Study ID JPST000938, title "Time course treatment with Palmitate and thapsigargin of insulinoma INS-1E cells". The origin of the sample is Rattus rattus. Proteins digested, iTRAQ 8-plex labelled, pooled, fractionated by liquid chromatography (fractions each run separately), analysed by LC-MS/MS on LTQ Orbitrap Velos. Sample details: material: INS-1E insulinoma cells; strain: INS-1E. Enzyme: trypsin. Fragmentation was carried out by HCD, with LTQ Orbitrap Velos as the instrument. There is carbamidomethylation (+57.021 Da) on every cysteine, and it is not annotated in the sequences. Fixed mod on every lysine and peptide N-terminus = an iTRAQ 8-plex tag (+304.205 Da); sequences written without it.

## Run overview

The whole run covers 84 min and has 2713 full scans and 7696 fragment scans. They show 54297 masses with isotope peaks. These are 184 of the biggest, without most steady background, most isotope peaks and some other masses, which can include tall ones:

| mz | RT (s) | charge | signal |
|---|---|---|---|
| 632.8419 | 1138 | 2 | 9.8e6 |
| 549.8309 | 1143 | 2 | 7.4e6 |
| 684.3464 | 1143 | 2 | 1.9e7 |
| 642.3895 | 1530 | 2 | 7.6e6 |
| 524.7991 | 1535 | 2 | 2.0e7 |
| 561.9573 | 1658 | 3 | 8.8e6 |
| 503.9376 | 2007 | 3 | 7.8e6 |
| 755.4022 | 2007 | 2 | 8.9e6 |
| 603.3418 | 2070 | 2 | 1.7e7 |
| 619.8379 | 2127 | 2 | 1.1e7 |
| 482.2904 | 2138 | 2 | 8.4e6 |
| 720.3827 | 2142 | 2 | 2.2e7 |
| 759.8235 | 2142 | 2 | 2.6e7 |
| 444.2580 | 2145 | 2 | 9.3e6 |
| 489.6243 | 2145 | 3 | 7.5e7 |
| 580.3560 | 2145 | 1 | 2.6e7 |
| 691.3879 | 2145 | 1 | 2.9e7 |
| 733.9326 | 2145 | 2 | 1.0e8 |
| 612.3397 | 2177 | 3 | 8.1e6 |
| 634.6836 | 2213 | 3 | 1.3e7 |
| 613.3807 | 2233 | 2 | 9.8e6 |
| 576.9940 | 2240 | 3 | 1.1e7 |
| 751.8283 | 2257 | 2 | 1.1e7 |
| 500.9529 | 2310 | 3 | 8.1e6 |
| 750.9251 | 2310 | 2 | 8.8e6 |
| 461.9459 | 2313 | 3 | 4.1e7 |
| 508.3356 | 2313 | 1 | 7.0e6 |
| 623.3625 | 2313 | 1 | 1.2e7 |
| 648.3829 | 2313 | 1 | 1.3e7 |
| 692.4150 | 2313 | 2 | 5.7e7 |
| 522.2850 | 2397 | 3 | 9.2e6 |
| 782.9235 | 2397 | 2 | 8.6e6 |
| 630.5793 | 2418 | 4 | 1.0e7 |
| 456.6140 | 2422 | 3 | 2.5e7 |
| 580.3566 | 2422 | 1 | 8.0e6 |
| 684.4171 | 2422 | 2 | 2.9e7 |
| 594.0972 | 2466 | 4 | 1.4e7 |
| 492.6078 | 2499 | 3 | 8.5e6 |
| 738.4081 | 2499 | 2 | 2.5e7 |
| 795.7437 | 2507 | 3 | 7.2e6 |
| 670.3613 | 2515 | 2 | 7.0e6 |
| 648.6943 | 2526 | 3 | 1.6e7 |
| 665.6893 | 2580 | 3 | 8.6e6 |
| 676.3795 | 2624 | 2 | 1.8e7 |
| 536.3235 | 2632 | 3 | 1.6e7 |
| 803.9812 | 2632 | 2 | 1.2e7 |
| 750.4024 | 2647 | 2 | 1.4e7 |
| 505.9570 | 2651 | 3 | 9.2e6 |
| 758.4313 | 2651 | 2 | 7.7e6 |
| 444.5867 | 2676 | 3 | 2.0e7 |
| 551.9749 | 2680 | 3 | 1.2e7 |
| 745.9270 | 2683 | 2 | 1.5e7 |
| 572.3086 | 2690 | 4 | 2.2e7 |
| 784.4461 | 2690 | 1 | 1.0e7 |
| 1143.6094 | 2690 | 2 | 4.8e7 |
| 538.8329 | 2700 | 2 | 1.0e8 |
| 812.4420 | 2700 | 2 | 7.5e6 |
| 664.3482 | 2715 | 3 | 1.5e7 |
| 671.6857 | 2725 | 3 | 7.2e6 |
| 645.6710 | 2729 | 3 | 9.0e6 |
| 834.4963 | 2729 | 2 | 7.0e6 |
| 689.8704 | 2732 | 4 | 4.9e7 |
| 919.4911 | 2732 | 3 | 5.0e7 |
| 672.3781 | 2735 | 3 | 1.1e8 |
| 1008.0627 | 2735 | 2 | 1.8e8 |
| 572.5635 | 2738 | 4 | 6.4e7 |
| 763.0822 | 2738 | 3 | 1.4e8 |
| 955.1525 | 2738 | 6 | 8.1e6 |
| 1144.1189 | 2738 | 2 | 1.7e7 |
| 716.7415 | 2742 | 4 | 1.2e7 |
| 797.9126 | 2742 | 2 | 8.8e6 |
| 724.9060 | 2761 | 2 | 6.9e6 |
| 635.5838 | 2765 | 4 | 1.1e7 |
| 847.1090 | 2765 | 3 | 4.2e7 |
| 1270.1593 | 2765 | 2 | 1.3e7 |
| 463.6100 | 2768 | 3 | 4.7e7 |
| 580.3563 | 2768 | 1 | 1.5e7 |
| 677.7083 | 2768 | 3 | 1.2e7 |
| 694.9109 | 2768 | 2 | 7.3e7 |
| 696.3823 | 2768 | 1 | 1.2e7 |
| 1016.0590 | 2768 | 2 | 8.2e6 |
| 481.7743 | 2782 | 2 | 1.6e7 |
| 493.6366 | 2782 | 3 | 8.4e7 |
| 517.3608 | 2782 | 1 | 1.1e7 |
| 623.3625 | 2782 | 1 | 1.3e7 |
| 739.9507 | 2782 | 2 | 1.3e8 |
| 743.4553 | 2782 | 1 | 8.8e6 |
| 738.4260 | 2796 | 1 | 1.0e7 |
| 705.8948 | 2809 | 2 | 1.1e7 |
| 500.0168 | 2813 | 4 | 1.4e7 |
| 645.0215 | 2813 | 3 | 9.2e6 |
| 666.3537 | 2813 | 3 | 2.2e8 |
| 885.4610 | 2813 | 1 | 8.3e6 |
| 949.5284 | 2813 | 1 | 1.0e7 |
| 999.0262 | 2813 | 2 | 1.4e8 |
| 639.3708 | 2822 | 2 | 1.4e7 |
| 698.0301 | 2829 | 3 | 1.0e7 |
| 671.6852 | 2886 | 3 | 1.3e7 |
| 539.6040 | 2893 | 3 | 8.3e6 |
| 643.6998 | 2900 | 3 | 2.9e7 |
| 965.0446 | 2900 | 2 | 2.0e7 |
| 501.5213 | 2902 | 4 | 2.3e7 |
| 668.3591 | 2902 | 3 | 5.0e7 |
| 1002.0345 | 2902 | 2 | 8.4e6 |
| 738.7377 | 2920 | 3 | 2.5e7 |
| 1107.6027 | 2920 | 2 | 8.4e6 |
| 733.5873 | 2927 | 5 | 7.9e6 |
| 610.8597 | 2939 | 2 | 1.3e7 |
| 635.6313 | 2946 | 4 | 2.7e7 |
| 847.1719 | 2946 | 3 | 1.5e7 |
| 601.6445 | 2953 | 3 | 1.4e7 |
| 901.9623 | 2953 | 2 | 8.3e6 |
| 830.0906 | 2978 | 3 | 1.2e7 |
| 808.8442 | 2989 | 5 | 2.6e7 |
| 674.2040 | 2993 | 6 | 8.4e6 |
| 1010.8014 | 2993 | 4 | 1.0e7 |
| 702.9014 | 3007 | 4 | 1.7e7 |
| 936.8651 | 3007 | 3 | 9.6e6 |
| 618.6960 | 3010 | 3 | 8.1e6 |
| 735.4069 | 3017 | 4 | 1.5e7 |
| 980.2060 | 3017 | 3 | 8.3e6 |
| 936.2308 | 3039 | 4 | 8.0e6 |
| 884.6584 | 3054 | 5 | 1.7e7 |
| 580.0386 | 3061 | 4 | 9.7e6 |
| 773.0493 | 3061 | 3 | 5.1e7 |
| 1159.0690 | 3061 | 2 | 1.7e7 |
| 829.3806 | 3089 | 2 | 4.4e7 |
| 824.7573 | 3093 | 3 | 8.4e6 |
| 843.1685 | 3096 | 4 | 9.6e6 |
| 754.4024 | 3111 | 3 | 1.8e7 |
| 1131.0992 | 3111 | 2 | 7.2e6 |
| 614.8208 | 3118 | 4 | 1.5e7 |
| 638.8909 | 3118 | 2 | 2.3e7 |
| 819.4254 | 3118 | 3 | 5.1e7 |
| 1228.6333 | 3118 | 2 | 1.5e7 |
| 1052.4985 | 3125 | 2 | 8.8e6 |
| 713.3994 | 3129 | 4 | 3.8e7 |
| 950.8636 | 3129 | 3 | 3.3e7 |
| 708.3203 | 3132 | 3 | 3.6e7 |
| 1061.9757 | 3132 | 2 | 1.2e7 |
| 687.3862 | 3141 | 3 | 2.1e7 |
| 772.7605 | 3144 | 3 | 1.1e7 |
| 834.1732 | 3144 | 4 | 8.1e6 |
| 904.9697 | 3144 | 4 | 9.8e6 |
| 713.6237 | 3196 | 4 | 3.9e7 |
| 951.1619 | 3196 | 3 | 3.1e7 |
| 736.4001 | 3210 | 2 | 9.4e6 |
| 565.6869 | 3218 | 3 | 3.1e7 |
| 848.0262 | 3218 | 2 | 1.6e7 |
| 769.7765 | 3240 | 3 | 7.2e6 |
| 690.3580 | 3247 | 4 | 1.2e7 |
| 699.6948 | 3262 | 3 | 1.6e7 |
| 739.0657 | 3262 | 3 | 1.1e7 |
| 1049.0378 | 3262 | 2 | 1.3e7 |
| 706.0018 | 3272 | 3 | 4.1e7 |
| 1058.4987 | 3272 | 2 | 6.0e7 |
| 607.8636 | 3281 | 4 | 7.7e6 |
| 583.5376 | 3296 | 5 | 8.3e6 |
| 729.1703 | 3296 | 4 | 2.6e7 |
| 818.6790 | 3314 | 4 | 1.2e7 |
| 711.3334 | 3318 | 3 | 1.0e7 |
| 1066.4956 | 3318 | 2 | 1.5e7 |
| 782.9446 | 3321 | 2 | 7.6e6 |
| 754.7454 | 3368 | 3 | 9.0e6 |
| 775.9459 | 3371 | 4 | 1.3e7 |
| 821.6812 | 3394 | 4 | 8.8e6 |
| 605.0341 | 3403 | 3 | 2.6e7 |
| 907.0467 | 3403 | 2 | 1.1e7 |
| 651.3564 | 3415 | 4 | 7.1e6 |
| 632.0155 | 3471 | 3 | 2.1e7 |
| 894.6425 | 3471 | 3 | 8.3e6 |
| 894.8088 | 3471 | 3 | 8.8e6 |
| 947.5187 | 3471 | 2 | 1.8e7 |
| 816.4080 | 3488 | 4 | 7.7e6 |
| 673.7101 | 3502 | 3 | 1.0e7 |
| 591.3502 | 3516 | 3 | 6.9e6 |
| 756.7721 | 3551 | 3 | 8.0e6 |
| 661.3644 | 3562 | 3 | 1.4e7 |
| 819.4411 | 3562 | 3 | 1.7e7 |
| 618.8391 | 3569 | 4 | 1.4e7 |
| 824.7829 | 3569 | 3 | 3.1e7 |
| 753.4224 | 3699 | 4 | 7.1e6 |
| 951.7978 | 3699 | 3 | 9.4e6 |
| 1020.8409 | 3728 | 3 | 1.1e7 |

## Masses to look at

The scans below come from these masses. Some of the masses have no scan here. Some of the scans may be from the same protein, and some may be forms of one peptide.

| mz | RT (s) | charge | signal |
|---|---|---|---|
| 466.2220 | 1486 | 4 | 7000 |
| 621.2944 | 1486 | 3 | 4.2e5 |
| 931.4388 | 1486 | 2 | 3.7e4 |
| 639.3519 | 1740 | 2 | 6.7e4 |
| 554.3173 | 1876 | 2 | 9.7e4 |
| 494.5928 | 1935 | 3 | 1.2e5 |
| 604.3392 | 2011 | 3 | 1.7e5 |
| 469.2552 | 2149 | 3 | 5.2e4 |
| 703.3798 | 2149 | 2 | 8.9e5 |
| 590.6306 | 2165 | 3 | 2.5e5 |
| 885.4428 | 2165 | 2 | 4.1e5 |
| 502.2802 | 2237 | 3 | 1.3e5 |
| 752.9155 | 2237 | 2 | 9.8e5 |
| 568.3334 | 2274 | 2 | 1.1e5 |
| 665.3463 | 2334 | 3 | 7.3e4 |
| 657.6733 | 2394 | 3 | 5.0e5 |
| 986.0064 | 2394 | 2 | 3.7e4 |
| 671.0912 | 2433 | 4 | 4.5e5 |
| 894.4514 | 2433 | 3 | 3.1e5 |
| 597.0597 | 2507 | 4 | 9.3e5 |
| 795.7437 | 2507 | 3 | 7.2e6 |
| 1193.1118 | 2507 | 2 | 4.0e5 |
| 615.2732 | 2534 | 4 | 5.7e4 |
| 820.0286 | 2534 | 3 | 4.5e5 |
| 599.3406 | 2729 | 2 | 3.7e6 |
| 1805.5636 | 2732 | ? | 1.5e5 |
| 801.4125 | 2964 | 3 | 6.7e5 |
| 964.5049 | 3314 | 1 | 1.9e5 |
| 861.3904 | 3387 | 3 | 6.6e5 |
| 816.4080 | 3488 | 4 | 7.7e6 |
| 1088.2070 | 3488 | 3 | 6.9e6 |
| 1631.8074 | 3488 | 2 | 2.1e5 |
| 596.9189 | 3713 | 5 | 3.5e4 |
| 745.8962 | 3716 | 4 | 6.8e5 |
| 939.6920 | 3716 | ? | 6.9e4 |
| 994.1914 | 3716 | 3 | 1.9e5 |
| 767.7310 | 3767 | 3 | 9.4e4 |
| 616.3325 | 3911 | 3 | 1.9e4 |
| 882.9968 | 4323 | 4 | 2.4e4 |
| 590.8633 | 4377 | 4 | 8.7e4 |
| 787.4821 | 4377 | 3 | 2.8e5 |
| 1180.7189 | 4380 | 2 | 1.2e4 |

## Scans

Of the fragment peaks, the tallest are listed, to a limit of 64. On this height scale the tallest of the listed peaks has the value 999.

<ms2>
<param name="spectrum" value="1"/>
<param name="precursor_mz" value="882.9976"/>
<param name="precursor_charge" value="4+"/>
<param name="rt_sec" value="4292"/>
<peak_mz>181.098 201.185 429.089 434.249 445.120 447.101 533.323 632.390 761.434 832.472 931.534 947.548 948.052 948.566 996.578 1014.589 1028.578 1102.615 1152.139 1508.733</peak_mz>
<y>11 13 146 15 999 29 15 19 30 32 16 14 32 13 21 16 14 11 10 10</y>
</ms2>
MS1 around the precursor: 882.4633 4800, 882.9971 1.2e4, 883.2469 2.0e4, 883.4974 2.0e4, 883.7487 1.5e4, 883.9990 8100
Fragment annotation:
b1: 434.249
b2: 533.323
b3: 632.390
b4: 761.434
b5: 832.472
b6: 931.534
b7-H2O: 1014.589
First choice: EVVEAVTIVETPPM(+15.99)VVVGIVGYVETPRGLR - 60%; alternatively anything else - 40%

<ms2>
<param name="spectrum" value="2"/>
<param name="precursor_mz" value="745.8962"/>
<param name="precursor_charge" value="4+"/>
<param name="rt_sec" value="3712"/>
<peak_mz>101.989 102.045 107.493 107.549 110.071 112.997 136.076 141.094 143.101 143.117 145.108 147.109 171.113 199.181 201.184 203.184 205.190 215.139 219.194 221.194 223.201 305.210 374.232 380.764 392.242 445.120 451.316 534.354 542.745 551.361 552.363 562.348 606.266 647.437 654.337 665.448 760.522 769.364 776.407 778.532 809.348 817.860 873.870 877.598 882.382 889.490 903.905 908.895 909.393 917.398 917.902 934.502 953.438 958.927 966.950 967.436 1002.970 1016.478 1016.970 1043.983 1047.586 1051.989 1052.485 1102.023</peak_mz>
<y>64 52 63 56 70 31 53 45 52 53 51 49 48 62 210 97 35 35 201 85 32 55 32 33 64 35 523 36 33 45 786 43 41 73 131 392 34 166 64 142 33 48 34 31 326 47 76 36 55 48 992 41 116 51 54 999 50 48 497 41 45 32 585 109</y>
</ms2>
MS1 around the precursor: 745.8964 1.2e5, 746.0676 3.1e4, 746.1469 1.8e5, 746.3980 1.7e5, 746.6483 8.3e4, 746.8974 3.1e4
Fragment annotation:
y1: 451.316
y2: 552.363
y3: 665.448
y4: 778.532
y5: 877.598
y19+++: 776.407
b1: 392.242
b3: 654.337
b4: 769.364
b12++: 817.860
b13++: 882.382
b14++: 917.902
b15++: 967.436
b16++: 1016.970
b17++: 1052.485
b18++: 1102.023
y2-H2O: 534.354
y3-H2O: 647.437
y4-H2O: 760.522
y4-H2O++: 380.764
b12-NH3++: 809.348
b13-NH3++: 873.870
b14-H2O++: 908.895
b14-NH3++: 909.393
b15-NH3++: 958.927
b17-NH3++: 1043.983
int. AV-CO: 143.117
int. AV: 171.113
int. LT: 215.139
imm. Y: 136.076
tag ion: 305.210
First choice: SFDDSGNGYCRAEAVVAVLLTK - 99%

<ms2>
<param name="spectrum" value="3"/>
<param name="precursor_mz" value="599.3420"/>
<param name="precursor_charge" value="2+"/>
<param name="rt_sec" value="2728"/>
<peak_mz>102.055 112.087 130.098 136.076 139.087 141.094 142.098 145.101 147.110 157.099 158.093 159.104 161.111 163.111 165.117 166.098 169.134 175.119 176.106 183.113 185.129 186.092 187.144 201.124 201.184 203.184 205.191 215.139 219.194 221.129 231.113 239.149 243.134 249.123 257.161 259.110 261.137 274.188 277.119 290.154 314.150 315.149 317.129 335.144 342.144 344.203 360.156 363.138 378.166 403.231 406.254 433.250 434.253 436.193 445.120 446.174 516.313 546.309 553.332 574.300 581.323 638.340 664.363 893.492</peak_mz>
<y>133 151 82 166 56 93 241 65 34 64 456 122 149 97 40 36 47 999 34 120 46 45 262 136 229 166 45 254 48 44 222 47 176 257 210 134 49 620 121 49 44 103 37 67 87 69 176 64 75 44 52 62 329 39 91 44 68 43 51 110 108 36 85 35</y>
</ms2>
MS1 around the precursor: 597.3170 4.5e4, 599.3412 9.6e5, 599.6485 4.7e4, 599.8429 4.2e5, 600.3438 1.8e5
Fragment annotation:
y1: 175.119
y2: 274.188
y3: 403.231
y4: 516.313
b1: 434.253
b2: 581.323
y1-NH3: 158.093
y2-NH3: 257.161
b3-H2O: 664.363
a1: 406.254
a2: 553.332
imm. E: 102.055
imm. R-NH3: 112.087
First choice: EFTLEVR - 99%

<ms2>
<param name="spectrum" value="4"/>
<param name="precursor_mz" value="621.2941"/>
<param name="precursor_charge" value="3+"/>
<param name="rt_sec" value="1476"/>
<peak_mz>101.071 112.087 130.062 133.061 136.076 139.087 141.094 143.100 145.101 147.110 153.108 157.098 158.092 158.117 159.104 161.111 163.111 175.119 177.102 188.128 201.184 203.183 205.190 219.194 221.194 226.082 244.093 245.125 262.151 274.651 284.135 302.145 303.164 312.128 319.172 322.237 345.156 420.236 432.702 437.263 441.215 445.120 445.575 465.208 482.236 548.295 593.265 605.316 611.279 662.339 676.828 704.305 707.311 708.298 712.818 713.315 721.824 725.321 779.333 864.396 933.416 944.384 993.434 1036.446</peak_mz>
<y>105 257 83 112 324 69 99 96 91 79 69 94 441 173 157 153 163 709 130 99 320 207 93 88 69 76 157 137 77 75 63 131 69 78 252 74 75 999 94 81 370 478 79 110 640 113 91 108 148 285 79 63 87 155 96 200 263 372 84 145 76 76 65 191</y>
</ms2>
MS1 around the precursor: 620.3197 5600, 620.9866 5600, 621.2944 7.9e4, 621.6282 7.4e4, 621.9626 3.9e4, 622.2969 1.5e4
Fragment annotation:
y1: 175.119
y2: 262.151
y3: 319.172
y4: 482.236
y5: 611.279
y6: 725.321
y7++: 441.215
y13++: 721.824
b1: 420.236
b2: 548.295
b3: 605.316
b4: 662.339
y1-NH3: 158.092
y2-NH3: 245.125
y3-NH3: 302.145
y4-NH3: 465.208
y5-H2O: 593.265
y6-H2O: 707.311
y6-NH3: 708.298
y7-NH3: 864.396
y7-NH3++: 432.702
y9-NH3: 1036.446
y13-H2O++: 712.818
y13-NH3++: 713.315
int. NE-H2O: 226.082
int. NE: 244.093
imm. Q: 101.071
imm. R-NH3: 112.087
imm. Y: 136.076
First choice: DQGGFGDRNEYGSR - 99%

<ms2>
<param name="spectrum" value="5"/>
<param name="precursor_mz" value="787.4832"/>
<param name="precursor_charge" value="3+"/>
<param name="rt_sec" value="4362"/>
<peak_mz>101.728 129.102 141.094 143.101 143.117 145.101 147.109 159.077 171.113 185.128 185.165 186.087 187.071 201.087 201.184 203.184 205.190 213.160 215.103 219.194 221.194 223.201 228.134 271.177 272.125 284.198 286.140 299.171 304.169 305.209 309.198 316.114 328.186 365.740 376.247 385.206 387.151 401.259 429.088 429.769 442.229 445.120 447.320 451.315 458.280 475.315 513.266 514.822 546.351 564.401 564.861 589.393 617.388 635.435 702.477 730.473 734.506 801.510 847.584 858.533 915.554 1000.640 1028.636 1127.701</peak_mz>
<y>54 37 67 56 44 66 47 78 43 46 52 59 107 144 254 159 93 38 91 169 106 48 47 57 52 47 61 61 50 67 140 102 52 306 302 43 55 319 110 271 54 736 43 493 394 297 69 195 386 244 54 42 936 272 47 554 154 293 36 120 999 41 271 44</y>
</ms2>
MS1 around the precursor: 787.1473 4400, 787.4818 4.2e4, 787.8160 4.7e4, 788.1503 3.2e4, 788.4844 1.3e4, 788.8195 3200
Fragment annotation:
y1: 451.315
y2: 564.401
y3: 635.435
y4: 734.506
y5: 847.584
b1: 376.247
b2: 475.315
b3: 546.351
b4: 617.388
b5: 730.473
b6: 801.510
b7: 858.533
b8: 915.554
b9: 1028.636
b10: 1127.701
a2: 447.320
a4: 589.393
a5: 702.477
a9: 1000.640
int. VA-CO: 143.117
int. DA-CO: 159.077
int. VA: 171.113
int. AI: 185.128
int. LV-CO: 185.165
int. AGG: 186.087
int. DA: 187.071
int. AE: 201.087
int. LV: 213.160
int. VD: 215.103
int. GGL: 228.134
int. AEA: 272.125
int. ALV: 284.198
int. VDA: 286.140
int. IAGG: 299.171
int. DAE: 316.114
int. LVD: 328.186
int. GLVD: 385.206
int. DAEA: 387.151
tag ion: 305.209
First choice: AVAAIAGGLVDAEALVALK - 99%

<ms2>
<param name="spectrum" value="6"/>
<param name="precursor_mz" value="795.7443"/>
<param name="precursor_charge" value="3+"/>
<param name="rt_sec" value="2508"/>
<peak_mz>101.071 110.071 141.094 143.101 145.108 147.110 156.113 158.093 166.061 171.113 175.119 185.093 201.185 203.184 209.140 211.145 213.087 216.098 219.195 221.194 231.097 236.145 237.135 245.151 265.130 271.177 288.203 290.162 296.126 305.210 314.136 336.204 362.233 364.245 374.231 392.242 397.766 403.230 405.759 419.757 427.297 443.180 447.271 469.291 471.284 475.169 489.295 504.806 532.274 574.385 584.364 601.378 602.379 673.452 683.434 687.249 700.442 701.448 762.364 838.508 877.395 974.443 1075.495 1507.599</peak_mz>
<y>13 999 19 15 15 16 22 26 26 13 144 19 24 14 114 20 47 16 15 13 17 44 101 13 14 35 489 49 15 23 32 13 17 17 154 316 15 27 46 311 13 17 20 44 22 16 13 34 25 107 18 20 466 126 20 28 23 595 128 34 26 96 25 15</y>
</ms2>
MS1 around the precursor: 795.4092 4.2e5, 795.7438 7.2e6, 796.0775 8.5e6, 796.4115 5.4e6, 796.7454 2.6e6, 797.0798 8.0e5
Fragment annotation:
y1: 175.119
y2: 288.203
y3: 403.230
y4: 532.274
y6: 762.364
y7: 877.395
y8: 974.443
y9: 1075.495
b1: 392.242
b2: 489.295
b3: 602.379
b4: 701.448
b5: 838.508
b5++: 419.757
b6++: 469.291
b7++: 504.806
y1-NH3: 158.093
y2-NH3: 271.177
b2-H2O: 471.284
b3-H2O: 584.364
b4-H2O: 683.434
a1: 364.245
a3: 574.385
a4: 673.452
int. VA: 171.113
int. PD-CO: 185.093
int. VH-CO: 209.140
int. PL: 211.145
int. PD: 213.087
int. SQ: 216.098
int. TE: 231.097
int. VH: 237.135
int. TPD-H2O: 296.126
int. TPD: 314.136
int. VHV: 336.204
int. PDTE: 443.180
int. PLVH: 447.271
int. DTEE: 475.169
int. PDTEED: 687.249
imm. Q: 101.071
imm. H: 110.071
tag ion: 305.210
First choice: SPLVHVASSQTPDTEEDLR - 99%

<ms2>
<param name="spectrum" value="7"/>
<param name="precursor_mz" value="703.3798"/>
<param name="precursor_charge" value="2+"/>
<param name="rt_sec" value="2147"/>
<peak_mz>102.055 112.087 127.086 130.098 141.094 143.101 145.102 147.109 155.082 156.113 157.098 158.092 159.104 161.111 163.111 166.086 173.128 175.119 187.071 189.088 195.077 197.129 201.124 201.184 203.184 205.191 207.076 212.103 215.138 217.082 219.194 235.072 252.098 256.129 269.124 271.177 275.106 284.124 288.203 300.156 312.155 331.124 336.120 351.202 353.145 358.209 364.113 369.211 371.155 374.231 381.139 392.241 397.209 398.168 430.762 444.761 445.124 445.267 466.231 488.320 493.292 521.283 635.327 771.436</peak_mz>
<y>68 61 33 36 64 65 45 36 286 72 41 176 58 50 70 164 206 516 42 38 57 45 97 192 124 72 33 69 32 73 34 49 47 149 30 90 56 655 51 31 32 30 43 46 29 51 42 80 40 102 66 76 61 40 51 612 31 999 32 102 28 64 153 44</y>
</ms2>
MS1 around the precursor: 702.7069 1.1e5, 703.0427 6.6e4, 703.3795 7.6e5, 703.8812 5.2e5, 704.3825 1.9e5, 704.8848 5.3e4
Fragment annotation:
y1: 175.119
y2: 288.203
y4: 488.320
y7: 771.436
b1: 392.241
b2: 521.283
b3: 635.327
y1-NH3: 158.092
y2-NH3: 271.177
y3-NH3: 358.209
a2: 493.292
imm. E: 102.055
imm. R-NH3: 112.087
First choice: SENPGEISLR - 99%

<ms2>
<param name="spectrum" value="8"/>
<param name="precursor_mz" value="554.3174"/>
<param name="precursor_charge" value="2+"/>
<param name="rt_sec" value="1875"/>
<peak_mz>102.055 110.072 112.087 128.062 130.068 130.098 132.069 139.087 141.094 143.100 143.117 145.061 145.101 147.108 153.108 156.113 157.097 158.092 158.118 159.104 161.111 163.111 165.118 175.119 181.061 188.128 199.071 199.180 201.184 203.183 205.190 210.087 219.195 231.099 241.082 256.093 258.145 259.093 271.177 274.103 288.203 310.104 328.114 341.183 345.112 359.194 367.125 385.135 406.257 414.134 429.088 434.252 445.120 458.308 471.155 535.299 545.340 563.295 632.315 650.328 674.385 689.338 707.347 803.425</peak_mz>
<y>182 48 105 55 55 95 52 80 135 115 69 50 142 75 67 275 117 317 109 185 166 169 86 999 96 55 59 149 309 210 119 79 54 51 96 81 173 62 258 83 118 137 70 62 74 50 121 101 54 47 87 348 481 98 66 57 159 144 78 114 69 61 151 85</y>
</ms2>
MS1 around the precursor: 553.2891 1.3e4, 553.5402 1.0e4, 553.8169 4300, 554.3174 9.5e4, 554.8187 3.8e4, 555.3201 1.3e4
Fragment annotation:
y1: 175.119
y2: 288.203
y4: 458.308
y5: 545.340
y6: 674.385
b1: 434.252
b2: 563.295
b3: 650.328
b4: 707.347
y1-NH3: 158.092
y2-NH3: 271.177
b3-H2O: 632.315
b4-H2O: 689.338
a1: 406.257
a2: 535.299
int. ESG-H2O: 256.093
int. SGL: 258.145
int. ESG: 274.103
imm. E: 102.055
imm. R-NH3: 112.087
First choice: EESGLIR - 99%

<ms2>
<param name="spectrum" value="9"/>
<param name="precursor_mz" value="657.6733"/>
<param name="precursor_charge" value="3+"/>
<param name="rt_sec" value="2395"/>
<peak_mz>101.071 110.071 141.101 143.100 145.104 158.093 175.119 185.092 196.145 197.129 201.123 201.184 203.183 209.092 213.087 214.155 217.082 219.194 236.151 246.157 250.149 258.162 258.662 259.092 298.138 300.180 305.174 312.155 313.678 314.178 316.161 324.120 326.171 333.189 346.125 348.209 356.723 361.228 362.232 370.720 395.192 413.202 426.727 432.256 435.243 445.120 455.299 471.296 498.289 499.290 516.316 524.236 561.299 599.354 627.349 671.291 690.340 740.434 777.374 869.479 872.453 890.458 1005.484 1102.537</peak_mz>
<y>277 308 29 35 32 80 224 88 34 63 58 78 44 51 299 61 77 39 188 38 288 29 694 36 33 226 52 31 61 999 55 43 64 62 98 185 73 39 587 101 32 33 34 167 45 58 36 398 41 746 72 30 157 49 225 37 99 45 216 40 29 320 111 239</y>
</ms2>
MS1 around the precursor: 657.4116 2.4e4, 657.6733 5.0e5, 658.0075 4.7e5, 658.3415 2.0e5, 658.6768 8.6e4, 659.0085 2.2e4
Fragment annotation:
y1: 175.119
y2: 246.157
y3: 333.189
y4: 432.256
y5: 561.299
y6: 690.340
y7: 777.374
y8: 890.458
y9: 1005.484
y10: 1102.537
b1: 362.232
b2: 499.290
b2++: 250.149
b3: 627.349
b3++: 314.178
b4: 740.434
b4++: 370.720
b5: 869.479
b5++: 435.243
y1-NH3: 158.093
y3-NH3: 316.161
y8-H2O: 872.453
b3-H2O++: 305.174
b5-NH3++: 426.727
a2: 471.296
a3: 599.354
int. PD-CO: 185.092
int. LS: 201.123
int. PD: 213.087
int. SE: 217.082
int. EE: 259.092
int. PDL: 326.171
int. SEE: 346.125
int. PDLS: 413.202
int. PDLSEE: 671.291
imm. Q: 101.071
imm. H: 110.071
First choice: GHQLEPDLSEEVSAR - 99%

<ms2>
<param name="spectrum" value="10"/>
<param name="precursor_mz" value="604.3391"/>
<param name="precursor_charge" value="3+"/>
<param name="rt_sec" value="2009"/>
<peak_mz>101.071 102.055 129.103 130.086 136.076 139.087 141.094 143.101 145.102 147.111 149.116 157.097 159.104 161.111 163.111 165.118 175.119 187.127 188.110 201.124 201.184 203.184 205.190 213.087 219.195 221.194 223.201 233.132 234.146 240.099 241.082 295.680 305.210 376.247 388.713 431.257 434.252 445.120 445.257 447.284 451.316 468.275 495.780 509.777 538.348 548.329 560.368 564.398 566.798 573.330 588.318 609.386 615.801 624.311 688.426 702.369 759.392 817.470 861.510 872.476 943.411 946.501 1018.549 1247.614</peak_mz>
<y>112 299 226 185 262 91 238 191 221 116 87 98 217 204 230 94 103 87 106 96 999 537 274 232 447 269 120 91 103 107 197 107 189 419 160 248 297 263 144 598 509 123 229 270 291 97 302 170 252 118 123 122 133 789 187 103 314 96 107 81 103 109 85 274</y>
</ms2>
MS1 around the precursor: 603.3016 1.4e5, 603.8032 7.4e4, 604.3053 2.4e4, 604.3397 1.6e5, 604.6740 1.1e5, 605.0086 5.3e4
Fragment annotation:
y1: 451.316
y2: 564.398
b1: 434.252
b2++: 295.680
b4++: 388.713
b5++: 445.257
b6: 1018.549
b6++: 509.777
b7++: 566.798
b8: 1247.614
b8++: 624.311
b2-NH3: 573.330
b3-NH3: 702.369
b4-NH3: 759.392
b5-NH3: 872.476
b8-NH3++: 615.801
imm. E: 102.055
tag ion: 305.210
First choice: EREGLENDLK - 99%

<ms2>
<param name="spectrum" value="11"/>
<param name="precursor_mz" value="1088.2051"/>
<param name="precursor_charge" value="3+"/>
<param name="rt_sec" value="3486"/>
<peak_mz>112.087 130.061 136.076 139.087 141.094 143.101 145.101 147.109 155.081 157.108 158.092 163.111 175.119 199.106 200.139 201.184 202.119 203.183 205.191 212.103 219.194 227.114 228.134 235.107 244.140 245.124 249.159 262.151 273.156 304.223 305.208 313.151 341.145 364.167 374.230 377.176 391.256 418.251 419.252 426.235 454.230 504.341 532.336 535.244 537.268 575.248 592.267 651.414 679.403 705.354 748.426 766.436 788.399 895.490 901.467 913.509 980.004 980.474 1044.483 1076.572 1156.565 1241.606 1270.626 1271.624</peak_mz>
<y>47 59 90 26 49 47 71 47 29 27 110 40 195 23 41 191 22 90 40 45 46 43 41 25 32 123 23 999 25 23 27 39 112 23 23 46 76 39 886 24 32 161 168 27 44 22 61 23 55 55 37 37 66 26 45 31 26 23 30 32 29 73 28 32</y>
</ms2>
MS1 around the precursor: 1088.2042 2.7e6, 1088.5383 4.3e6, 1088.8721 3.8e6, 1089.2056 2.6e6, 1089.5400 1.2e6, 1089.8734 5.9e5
Fragment annotation:
y1: 175.119
y2: 262.151
y3: 377.176
y5: 535.244
y6: 592.267
y7: 705.354
y19++: 980.474
b1: 419.252
b2: 532.336
b3: 679.403
b4: 766.436
b5: 913.509
b6: 1076.572
y1-H2O: 157.108
y1-NH3: 158.092
y2-H2O: 244.140
y2-NH3: 245.124
y6-NH3: 575.248
y9-CH4SO: 901.467
y13-CH4SO: 1241.606
b4-H2O: 748.426
b5-H2O: 895.490
b20-H2O++: 1270.626
a1: 391.256
a2: 504.341
a3: 651.414
int. PG: 155.081
int. PT: 199.106
int. LN-CO: 200.139
int. PGG: 212.103
int. LN: 228.134
int. FS: 235.107
int. PGGE: 341.145
int. PGGEL: 454.230
imm. R-NH3: 112.087
imm. Y: 136.076
tag ion: 305.208
First choice: NIFSFYLNRDPTGQPGGELM(+15.99)LGGTDSR - 98%

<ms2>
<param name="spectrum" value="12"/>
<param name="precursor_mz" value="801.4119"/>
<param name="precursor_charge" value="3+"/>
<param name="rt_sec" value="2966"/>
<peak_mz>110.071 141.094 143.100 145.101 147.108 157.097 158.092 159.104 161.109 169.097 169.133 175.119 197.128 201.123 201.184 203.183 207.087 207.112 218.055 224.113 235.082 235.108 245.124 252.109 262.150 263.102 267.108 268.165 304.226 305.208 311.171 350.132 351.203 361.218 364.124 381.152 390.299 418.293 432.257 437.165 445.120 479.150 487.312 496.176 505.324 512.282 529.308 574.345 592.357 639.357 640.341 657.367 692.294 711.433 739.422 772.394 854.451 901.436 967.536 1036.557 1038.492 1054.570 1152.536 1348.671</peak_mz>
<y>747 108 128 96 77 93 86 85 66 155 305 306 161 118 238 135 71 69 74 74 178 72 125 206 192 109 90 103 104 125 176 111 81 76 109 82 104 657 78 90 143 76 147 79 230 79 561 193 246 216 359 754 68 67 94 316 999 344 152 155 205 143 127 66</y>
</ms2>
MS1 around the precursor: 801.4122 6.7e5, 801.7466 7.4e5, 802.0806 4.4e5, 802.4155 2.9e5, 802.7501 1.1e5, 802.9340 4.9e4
Fragment annotation:
y1: 175.119
y2: 262.150
y3: 361.218
y4: 432.257
y5: 529.308
y6: 657.367
y7: 772.394
y8: 901.436
y9: 1038.492
y10: 1152.536
b1: 418.293
b2: 505.324
b3: 592.357
b4: 739.422
b5: 854.451
b6: 967.536
b7: 1054.570
y1-NH3: 158.092
y2-NH3: 245.124
y5-NH3: 512.282
y6-H2O: 639.357
y6-NH3: 640.341
b2-H2O: 487.312
b3-H2O: 574.345
b7-H2O: 1036.557
a1: 390.299
a4: 711.433
int. PA: 169.097
int. PV-CO: 169.133
int. PV: 197.128
int. LS: 201.123
int. SF-CO: 207.112
int. NH-CO: 224.113
int. SF: 235.108
int. NH: 252.109
int. FD: 263.102
int. HE: 267.108
int. PAV: 268.165
int. PVN: 311.171
int. SFD: 350.132
int. NHE: 381.152
int. SSFD: 437.165
int. NHED: 496.176
int. PVNHED: 692.294
imm. H: 110.071
tag ion: 305.208
First choice: LSSFDLSPVNHEDQPAVSR - 99%

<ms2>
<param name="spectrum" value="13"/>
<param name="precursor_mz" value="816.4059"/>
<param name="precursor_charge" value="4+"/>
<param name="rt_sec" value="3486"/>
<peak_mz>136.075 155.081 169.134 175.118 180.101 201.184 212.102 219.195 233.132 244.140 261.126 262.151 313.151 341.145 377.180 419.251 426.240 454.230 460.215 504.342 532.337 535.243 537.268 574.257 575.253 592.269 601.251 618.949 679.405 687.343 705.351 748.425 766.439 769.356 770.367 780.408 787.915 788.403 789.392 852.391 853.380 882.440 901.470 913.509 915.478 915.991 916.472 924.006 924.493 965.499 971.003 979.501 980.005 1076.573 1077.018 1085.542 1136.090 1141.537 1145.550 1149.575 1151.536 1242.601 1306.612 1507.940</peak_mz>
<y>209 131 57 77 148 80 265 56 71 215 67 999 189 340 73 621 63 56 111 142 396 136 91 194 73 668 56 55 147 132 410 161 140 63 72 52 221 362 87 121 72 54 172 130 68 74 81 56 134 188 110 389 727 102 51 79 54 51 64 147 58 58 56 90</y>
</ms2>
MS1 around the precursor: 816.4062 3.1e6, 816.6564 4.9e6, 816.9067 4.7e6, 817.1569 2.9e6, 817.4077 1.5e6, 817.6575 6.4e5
The same neutral mass as scan 11, at another charge and at about the same time. The peaks in common include scan 11's b5, b6, y1, y2, y3, y5, y6 and y7.
Fragment annotation:
y1: 175.118
y2: 262.151
y3: 377.180
y5: 535.243
y6: 592.269
y7: 705.351
y8: 852.391
y11: 1151.536
b1: 419.251
b2: 532.337
b3: 679.405
b4: 766.439
b5: 913.509
b6: 1076.573
b10++: 787.915
b13++: 915.478
b14++: 979.501
b18++: 1149.575
y2-H2O: 244.140
y4-H2O: 460.215
y6-H2O: 574.257
y7-H2O: 687.343
y9-CH4SO: 901.470
b4-H2O: 748.425
b14-NH3++: 971.003
a2: 504.342
int. PG: 155.081
int. PGG: 212.102
int. LM(+15.99)-CO: 233.132
int. LM(+15.99): 261.126
int. PGGE: 341.145
int. PGGEL: 454.230
imm. Y: 136.075
y6-H2O isotope: 575.253
b10++ isotope: 788.403
y8 isotope: 853.380
b13++ isotope: 915.991
b14++ isotope: 980.005
First choice: NIFSFYLNRDPTGQPGGELM(+15.99)LGGTDSR - 99%

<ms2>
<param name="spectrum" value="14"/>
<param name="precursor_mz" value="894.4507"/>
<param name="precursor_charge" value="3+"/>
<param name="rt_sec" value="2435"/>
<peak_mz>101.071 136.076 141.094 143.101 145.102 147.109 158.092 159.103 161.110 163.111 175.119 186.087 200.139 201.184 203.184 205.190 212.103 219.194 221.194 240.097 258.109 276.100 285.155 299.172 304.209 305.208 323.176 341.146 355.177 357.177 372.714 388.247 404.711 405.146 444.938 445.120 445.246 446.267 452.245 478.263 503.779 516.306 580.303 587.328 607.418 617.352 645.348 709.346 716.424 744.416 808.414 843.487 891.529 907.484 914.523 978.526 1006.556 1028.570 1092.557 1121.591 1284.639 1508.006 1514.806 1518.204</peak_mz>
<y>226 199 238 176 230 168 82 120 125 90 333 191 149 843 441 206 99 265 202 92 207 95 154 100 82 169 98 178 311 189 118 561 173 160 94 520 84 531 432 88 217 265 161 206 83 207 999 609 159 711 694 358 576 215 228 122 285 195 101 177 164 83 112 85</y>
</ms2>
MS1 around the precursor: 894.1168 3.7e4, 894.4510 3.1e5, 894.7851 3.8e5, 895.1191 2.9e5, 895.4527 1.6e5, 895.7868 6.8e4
Fragment annotation:
y1: 175.119
y2: 607.418
y2++: 304.209
y6++: 478.263
b1: 452.245
b2: 580.303
b3: 709.346
b4: 808.414
b5: 907.484
b6: 978.526
b7: 1092.557
y1-NH3: 158.092
y6-CH4SO: 891.529
y6-CH4SO++: 446.267
y7-CH4SO: 1006.556
y8-CH4SO: 1121.591
y9-CH4SO: 1284.639
b2-CH4SO: 516.306
b3-CH4SO: 645.348
b4-CH4SO: 744.416
b5-CH4SO: 843.487
b6-CH4SO: 914.523
b7-CH4SO: 1028.570
int. VAN: 285.155
int. ANL: 299.172
int. QEV: 357.177
imm. Q: 101.071
imm. Y: 136.076
tag ion: 305.208
First choice: M(+15.99)QEVVANLQYDDGSGM(+15.99)KR - 99%

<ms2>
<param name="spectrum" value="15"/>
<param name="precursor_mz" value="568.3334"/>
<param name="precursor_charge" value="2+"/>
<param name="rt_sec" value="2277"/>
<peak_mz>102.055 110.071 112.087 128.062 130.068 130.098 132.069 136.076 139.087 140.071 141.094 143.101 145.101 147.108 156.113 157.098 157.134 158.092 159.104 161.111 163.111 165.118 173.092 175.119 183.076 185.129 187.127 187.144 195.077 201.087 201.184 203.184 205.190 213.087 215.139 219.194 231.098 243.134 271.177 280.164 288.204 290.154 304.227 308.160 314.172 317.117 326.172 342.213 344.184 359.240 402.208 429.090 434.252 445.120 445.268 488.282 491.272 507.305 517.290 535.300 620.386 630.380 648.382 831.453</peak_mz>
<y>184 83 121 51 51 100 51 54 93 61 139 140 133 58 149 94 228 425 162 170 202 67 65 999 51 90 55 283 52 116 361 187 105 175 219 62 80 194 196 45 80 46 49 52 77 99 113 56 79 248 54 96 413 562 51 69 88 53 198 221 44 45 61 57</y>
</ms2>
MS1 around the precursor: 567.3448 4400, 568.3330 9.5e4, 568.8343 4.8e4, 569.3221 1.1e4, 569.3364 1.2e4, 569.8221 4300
Fragment annotation:
y1: 175.119
y2: 288.204
y3: 359.240
y4: 488.282
b1: 434.252
b2: 535.300
b3: 648.382
y1-NH3: 158.092
y2-NH3: 271.177
y3-NH3: 342.213
b2-H2O: 517.290
b3-H2O: 630.380
a2: 507.305
a3: 620.386
int. IEA: 314.172
int. TIE-H2O: 326.172
int. TIE: 344.184
imm. E: 102.055
imm. R-NH3: 112.087
First choice: ETIEALR - 99%

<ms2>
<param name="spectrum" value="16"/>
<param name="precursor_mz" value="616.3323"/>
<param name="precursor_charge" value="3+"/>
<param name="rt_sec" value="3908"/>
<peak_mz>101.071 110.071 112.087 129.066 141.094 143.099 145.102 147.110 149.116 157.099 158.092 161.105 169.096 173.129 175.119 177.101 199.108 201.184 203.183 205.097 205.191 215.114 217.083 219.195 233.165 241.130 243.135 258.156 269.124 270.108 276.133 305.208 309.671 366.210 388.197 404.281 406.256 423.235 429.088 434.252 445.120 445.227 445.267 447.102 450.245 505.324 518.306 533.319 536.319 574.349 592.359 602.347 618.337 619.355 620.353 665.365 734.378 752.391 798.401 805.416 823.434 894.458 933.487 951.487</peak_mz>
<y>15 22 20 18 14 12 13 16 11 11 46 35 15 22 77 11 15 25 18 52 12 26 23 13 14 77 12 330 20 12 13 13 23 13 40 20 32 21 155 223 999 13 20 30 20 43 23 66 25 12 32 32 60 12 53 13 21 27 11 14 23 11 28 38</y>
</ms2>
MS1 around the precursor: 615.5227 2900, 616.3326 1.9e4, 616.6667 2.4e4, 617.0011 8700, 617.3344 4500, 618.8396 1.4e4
Fragment annotation:
y1: 175.119
b1: 406.256
b2: 505.324
b3: 592.359
b4: 752.391
b5: 823.434
y1-NH3: 158.092
b3-H2O: 574.349
b4-H2O: 734.378
b5-H2O: 805.416
b6-H2O++: 619.355
imm. Q: 101.071
imm. R-NH3: 112.087
tag ion: 305.208
First choice: TVSCAKGCAQR with an M+1 precursor - 80%; alternatively anything else - 20%

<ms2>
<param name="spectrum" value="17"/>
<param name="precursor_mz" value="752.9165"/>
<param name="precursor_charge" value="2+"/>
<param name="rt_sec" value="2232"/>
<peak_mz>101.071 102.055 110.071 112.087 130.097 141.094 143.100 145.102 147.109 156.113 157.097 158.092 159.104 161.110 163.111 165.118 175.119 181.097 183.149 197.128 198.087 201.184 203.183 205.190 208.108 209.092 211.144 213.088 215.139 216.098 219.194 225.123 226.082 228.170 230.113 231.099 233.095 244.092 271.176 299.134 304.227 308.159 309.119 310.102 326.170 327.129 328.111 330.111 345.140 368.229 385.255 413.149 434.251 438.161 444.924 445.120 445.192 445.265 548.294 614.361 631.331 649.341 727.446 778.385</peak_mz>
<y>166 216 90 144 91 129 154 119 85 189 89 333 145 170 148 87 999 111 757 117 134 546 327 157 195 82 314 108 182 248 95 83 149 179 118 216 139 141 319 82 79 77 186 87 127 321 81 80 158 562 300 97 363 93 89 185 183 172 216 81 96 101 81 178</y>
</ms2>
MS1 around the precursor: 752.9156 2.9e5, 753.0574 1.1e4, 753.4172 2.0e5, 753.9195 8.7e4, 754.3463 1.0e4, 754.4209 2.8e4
Fragment annotation:
y1: 175.119
y3: 385.255
y5: 614.361
y6: 727.446
b1: 434.251
b2: 548.294
b3: 649.341
b4: 778.385
y1-NH3: 158.092
y2-NH3: 271.176
y3-NH3: 368.229
b3-H2O: 631.331
int. NTE-H2O: 327.129
int. NTE: 345.140
imm. Q: 101.071
imm. E: 102.055
imm. R-NH3: 112.087
First choice: ENTELTQPLR - 99%

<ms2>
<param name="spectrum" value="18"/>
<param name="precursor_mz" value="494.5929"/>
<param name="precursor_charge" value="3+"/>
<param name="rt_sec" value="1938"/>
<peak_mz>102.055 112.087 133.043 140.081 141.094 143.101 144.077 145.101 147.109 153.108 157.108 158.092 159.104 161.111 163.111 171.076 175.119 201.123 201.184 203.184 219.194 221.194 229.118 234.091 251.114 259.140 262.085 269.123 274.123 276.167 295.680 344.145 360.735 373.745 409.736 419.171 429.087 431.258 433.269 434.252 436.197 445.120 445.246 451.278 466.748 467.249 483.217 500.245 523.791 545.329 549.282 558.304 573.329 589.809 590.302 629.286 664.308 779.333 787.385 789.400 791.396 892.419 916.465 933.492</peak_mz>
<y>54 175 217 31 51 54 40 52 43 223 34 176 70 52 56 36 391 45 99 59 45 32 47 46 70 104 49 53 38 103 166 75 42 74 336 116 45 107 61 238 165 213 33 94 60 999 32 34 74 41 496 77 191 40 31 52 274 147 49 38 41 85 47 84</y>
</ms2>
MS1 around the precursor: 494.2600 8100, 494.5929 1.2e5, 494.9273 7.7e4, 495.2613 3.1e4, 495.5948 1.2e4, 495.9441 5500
Fragment annotation:
y1: 175.119
y2: 276.167
y3: 436.197
y4: 549.282
y5: 664.308
y6: 779.333
y7: 892.419
b1: 434.252
b2++: 295.680
b4++: 409.736
b5: 933.492
b5++: 467.249
b6++: 523.791
y1-H2O: 157.108
y1-NH3: 158.092
y2-NH3: 259.140
y3-NH3: 419.171
b2-NH3: 573.329
b5-NH3: 916.465
int. LD-CO: 201.123
int. LD: 229.118
int. CT-CO: 234.091
int. CT: 262.085
int. LC: 274.123
int. LDD: 344.145
int. RLDD: 500.245
imm. E: 102.055
imm. R-NH3: 112.087
imm. C(cam): 133.043
First choice: ERLDDLCTR - 99%

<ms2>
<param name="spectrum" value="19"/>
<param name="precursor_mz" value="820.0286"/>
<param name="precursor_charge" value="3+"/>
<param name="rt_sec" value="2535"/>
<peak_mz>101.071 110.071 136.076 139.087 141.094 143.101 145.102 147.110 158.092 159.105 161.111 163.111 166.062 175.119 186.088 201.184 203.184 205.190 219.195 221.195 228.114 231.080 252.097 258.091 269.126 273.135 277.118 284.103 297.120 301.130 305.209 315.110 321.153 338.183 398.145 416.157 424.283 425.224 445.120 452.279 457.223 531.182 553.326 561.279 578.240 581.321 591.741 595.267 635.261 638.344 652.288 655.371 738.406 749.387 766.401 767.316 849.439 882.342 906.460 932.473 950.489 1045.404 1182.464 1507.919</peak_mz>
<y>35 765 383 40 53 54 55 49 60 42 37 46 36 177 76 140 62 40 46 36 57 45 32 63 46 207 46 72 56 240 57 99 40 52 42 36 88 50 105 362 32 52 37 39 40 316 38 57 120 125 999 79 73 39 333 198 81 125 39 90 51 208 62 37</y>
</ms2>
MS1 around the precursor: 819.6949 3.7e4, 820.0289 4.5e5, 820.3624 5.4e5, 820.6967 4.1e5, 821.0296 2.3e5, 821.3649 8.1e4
Fragment annotation:
y1: 175.119
y2: 338.183
y4: 595.267
y5: 652.288
y6: 767.316
y7: 882.342
y8: 1045.404
y9: 1182.464
y9++: 591.741
b1: 452.279
b2: 581.321
b3: 638.344
b4: 766.401
y1-NH3: 158.092
y2-NH3: 321.153
y4-NH3: 578.240
y5-NH3: 635.261
b5-CH4SO: 849.439
b6-CH4SO: 950.489
a1: 424.283
a2: 553.326
a4: 738.406
int. GQ: 186.088
int. PC: 258.091
int. YH-CO: 273.135
int. YH: 301.130
int. GPC: 315.110
int. HYD: 416.157
int. HYDD: 531.182
imm. Q: 101.071
imm. H: 110.071
imm. Y: 136.076
tag ion: 305.209
First choice: FEGQM(+15.99)TVYHYDDGPCYR - 99%

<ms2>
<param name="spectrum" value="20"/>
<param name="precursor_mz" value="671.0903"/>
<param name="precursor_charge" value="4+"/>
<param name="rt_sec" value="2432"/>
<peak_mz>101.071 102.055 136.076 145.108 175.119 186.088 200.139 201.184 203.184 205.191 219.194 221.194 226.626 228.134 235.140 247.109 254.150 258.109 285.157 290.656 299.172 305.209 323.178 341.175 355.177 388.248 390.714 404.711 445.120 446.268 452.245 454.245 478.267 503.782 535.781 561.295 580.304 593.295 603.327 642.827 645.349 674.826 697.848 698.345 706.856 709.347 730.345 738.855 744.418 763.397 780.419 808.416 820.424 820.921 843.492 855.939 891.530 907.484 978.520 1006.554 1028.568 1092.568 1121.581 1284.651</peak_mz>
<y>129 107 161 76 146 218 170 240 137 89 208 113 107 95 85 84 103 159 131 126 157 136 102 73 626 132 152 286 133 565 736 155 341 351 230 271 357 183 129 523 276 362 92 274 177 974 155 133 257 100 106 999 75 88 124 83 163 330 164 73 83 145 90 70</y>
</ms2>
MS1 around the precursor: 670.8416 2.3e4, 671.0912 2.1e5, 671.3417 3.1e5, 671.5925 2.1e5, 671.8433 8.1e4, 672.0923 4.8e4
The same neutral mass as scan 14, in a different charge state and at about the same time. The peaks in common include scan 14's b2, b3, b4, b5, b6, b7, y1 and y6++.
Fragment annotation:
y1: 175.119
y6++: 478.267
y7++: 535.781
y8++: 593.295
y9++: 674.826
y10++: 738.855
b1: 452.245
b2: 580.304
b3: 709.347
b4: 808.416
b5: 907.484
b6: 978.520
b7: 1092.568
y6-CH4SO: 891.530
y6-CH4SO++: 446.268
y7-CH4SO: 1006.554
y7-CH4SO++: 503.782
y8-CH4SO: 1121.581
y8-CH4SO++: 561.295
y9-CH4SO: 1284.651
y9-CH4SO++: 642.827
y10-CH4SO++: 706.856
y10-NH3++: 730.345
b3-CH4SO: 645.349
b4-CH4SO: 744.418
b5-CH4SO: 843.492
b7-CH4SO: 1028.568
a4: 780.419
int. VAN: 285.157
int. ANL: 299.172
imm. Q: 101.071
imm. E: 102.055
imm. Y: 136.076
tag ion: 305.209
First choice: M(+15.99)QEVVANLQYDDGSGM(+15.99)KR - 99%

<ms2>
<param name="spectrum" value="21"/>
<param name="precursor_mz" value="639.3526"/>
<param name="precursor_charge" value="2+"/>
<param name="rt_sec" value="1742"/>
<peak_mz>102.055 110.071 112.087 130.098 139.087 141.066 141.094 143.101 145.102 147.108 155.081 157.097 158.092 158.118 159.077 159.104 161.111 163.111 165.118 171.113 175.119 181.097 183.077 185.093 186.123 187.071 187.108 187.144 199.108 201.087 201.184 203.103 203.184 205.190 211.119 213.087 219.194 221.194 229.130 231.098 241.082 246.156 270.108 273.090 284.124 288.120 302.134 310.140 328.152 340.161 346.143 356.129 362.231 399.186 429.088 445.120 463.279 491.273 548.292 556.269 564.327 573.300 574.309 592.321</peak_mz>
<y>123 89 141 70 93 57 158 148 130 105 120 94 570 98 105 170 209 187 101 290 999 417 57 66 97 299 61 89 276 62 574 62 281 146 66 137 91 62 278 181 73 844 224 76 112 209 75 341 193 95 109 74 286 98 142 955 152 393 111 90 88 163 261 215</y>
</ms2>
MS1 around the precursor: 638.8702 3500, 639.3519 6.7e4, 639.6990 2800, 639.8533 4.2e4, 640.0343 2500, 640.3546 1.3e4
Fragment annotation:
y1: 175.119
y2: 246.156
y5: 573.300
b1: 362.231
b2: 491.273
b3: 592.321
y1-NH3: 158.092
y2-NH3: 229.130
y5-NH3: 556.269
b3-H2O: 574.309
a2: 463.279
a3: 564.327
int. TEA-H2O: 284.124
int. TEA: 302.134
int. PTE-H2O: 310.140
int. PTE: 328.152
int. PTEA: 399.186
imm. E: 102.055
imm. R-NH3: 112.087
First choice: GETLPTEAR - 99%

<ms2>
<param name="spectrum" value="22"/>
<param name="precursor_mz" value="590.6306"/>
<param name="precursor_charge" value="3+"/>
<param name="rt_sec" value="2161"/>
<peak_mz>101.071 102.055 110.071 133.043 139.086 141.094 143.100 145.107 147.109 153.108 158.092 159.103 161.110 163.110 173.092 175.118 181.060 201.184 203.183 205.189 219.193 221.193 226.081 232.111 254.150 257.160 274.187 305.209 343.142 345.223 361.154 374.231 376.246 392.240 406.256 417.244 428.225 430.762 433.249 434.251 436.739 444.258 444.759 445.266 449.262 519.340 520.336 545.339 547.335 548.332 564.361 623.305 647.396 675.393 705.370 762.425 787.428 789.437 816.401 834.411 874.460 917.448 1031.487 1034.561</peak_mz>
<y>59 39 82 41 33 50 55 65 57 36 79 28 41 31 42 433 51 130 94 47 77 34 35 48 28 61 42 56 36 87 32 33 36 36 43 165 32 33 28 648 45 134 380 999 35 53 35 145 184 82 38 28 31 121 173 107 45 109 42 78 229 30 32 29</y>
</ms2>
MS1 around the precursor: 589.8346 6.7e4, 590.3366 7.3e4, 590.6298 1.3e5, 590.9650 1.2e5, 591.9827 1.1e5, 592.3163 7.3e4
Fragment annotation:
y1: 175.118
y2: 274.187
y3: 345.223
y5: 545.339
y6: 705.370
y7: 834.411
b1: 434.251
b2: 547.335
b3: 675.393
b4: 789.437
y1-NH3: 158.092
y2-NH3: 257.160
y7-H2O: 816.401
y8-CH4SO: 917.448
y9-CH4SO: 1031.487
a1: 406.256
a2: 519.340
a3: 647.396
int. CVT-H2O: 343.142
int. CVT: 361.154
imm. Q: 101.071
imm. E: 102.055
imm. C(cam): 133.043
tag ion: 305.209
a2 isotope: 520.336
b2 isotope: 548.332
First choice: ELQNM(+15.99)ECVTAVR - 99%

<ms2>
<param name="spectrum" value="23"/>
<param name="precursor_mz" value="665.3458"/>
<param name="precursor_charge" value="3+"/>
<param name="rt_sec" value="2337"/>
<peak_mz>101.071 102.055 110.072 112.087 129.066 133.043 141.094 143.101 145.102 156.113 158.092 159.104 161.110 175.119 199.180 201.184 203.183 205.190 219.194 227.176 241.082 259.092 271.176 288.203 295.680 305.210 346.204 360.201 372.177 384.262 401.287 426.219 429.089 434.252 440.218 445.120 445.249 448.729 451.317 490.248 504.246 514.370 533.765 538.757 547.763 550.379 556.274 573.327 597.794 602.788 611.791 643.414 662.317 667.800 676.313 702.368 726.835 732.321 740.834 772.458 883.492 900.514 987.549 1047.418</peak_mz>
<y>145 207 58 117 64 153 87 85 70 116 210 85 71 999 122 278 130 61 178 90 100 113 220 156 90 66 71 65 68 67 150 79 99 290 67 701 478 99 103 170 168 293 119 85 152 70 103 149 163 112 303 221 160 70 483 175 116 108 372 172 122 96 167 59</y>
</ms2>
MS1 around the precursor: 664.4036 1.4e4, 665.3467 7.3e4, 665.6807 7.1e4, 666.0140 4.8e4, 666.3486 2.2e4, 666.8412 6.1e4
Fragment annotation:
y1: 175.119
y2: 288.203
y3: 401.287
y4: 514.370
y5: 643.414
y6: 772.458
y7: 900.514
y8: 987.549
b1: 434.252
b2++: 295.680
b3++: 360.201
b4++: 440.218
b5++: 504.246
b6++: 547.763
b7++: 611.791
b8++: 676.313
b9++: 740.834
y1-NH3: 158.092
y2-NH3: 271.176
y3-NH3: 384.262
y7-NH3: 883.492
b2-NH3: 573.327
b3-NH3: 702.368
b6-H2O++: 538.757
b7-H2O++: 602.788
b8-NH3++: 667.800
b9-NH3++: 732.321
int. LL-CO: 199.180
int. LL: 227.176
int. EE-H2O: 241.082
int. EE: 259.092
int. EEL: 372.177
imm. Q: 101.071
imm. E: 102.055
imm. R-NH3: 112.087
imm. C(cam): 133.043
tag ion: 305.210
First choice: ERECQSQEELLLR - 99%

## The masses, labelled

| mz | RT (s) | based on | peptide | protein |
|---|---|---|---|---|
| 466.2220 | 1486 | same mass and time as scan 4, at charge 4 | DQGGFGDRNEYGSR | Khsrp |
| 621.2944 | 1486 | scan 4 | DQGGFGDRNEYGSR | Khsrp |
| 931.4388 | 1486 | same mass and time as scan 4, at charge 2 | DQGGFGDRNEYGSR | Khsrp |
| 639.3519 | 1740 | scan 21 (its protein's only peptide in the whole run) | GETLPTEAR | Xrn1 (rests on one peptide) |
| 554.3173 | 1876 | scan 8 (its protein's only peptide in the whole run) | EESGLIR | Celsr3 (or a close relative) (rests on one peptide) |
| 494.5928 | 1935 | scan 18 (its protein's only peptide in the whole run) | ERLDDLCTR | Ankrd54 (rests on one peptide) |
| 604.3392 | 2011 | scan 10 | EREGLENDLK | Pdcd6ip |
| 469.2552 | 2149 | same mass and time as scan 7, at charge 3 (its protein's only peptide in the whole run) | SENPGEISLR | Snx18 (rests on one peptide) |
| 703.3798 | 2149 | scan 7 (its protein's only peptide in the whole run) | SENPGEISLR | Snx18 (rests on one peptide) |
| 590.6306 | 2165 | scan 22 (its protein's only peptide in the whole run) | ELQNM(+15.99)ECVTAVR | Hectd4 (rests on one peptide) |
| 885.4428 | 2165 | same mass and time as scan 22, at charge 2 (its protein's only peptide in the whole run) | ELQNM(+15.99)ECVTAVR | Hectd4 (rests on one peptide) |
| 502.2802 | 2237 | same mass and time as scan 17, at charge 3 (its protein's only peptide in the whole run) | ENTELTQPLR | Afdn (rests on one peptide) |
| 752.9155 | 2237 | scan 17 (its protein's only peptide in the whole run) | ENTELTQPLR | Afdn (rests on one peptide) |
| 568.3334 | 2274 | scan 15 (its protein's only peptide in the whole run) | ETIEALR | Pde9a (rests on one peptide) |
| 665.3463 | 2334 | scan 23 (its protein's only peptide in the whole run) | ERECQSQEELLLR | Arhgef28 (rests on one peptide) |
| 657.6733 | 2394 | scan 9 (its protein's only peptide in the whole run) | GHQLEPDLSEEVSAR | Senp2 (rests on one peptide) |
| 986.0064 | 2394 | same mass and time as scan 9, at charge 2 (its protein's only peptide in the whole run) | GHQLEPDLSEEVSAR | Senp2 (rests on one peptide) |
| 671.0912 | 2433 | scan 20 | M(+15.99)QEVVANLQYDDGSGM(+15.99)KR | Ddb1 |
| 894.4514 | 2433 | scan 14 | M(+15.99)QEVVANLQYDDGSGM(+15.99)KR | Ddb1 |
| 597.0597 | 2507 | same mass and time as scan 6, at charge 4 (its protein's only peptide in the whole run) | SPLVHVASSQTPDTEEDLR | Gprin3 (rests on one peptide) |
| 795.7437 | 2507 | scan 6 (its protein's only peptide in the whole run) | SPLVHVASSQTPDTEEDLR | Gprin3 (rests on one peptide) |
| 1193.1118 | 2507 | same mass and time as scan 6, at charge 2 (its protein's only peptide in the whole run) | SPLVHVASSQTPDTEEDLR | Gprin3 (rests on one peptide) |
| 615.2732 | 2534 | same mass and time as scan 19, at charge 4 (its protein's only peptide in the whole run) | FEGQM(+15.99)TVYHYDDGPCYR | Mocs3 (rests on one peptide) |
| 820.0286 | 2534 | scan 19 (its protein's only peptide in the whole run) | FEGQM(+15.99)TVYHYDDGPCYR | Mocs3 (rests on one peptide) |
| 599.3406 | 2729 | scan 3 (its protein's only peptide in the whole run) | EFTLEVR | Mrps26 (rests on one peptide) |
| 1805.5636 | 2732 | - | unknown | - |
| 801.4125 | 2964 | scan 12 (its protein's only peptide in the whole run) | LSSFDLSPVNHEDQPAVSR | Marf1 (rests on one peptide) |
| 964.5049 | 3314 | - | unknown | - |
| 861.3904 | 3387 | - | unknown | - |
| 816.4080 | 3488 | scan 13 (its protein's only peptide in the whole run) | NIFSFYLNRDPTGQPGGELM(+15.99)LGGTDSR | Ctsd (rests on one peptide) |
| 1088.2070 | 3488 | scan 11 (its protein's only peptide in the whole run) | NIFSFYLNRDPTGQPGGELM(+15.99)LGGTDSR | Ctsd (rests on one peptide) |
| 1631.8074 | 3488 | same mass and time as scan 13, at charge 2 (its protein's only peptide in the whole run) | NIFSFYLNRDPTGQPGGELM(+15.99)LGGTDSR | Ctsd (rests on one peptide) |
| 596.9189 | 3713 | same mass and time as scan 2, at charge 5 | SFDDSGNGYCRAEAVVAVLLTK | Fasn |
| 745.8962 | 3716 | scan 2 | SFDDSGNGYCRAEAVVAVLLTK | Fasn |
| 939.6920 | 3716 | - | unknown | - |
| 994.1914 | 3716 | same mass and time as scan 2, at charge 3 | SFDDSGNGYCRAEAVVAVLLTK | Fasn |
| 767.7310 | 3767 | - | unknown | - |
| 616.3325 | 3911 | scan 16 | TVSCAKGCAQR with an M+1 precursor (uncertain) | - |
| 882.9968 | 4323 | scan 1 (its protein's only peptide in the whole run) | EVVEAVTIVETPPM(+15.99)VVVGIVGYVETPRGLR (uncertain) | Rpl3, if the peptide is right (rests on one peptide) |
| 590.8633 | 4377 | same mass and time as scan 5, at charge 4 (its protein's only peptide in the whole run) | AVAAIAGGLVDAEALVALK | Ndufs1 (rests on one peptide) |
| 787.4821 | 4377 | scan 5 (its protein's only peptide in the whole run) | AVAAIAGGLVDAEALVALK | Ndufs1 (rests on one peptide) |
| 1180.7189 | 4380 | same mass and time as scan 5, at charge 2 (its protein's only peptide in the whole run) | AVAAIAGGLVDAEALVALK | Ndufs1 (rests on one peptide) |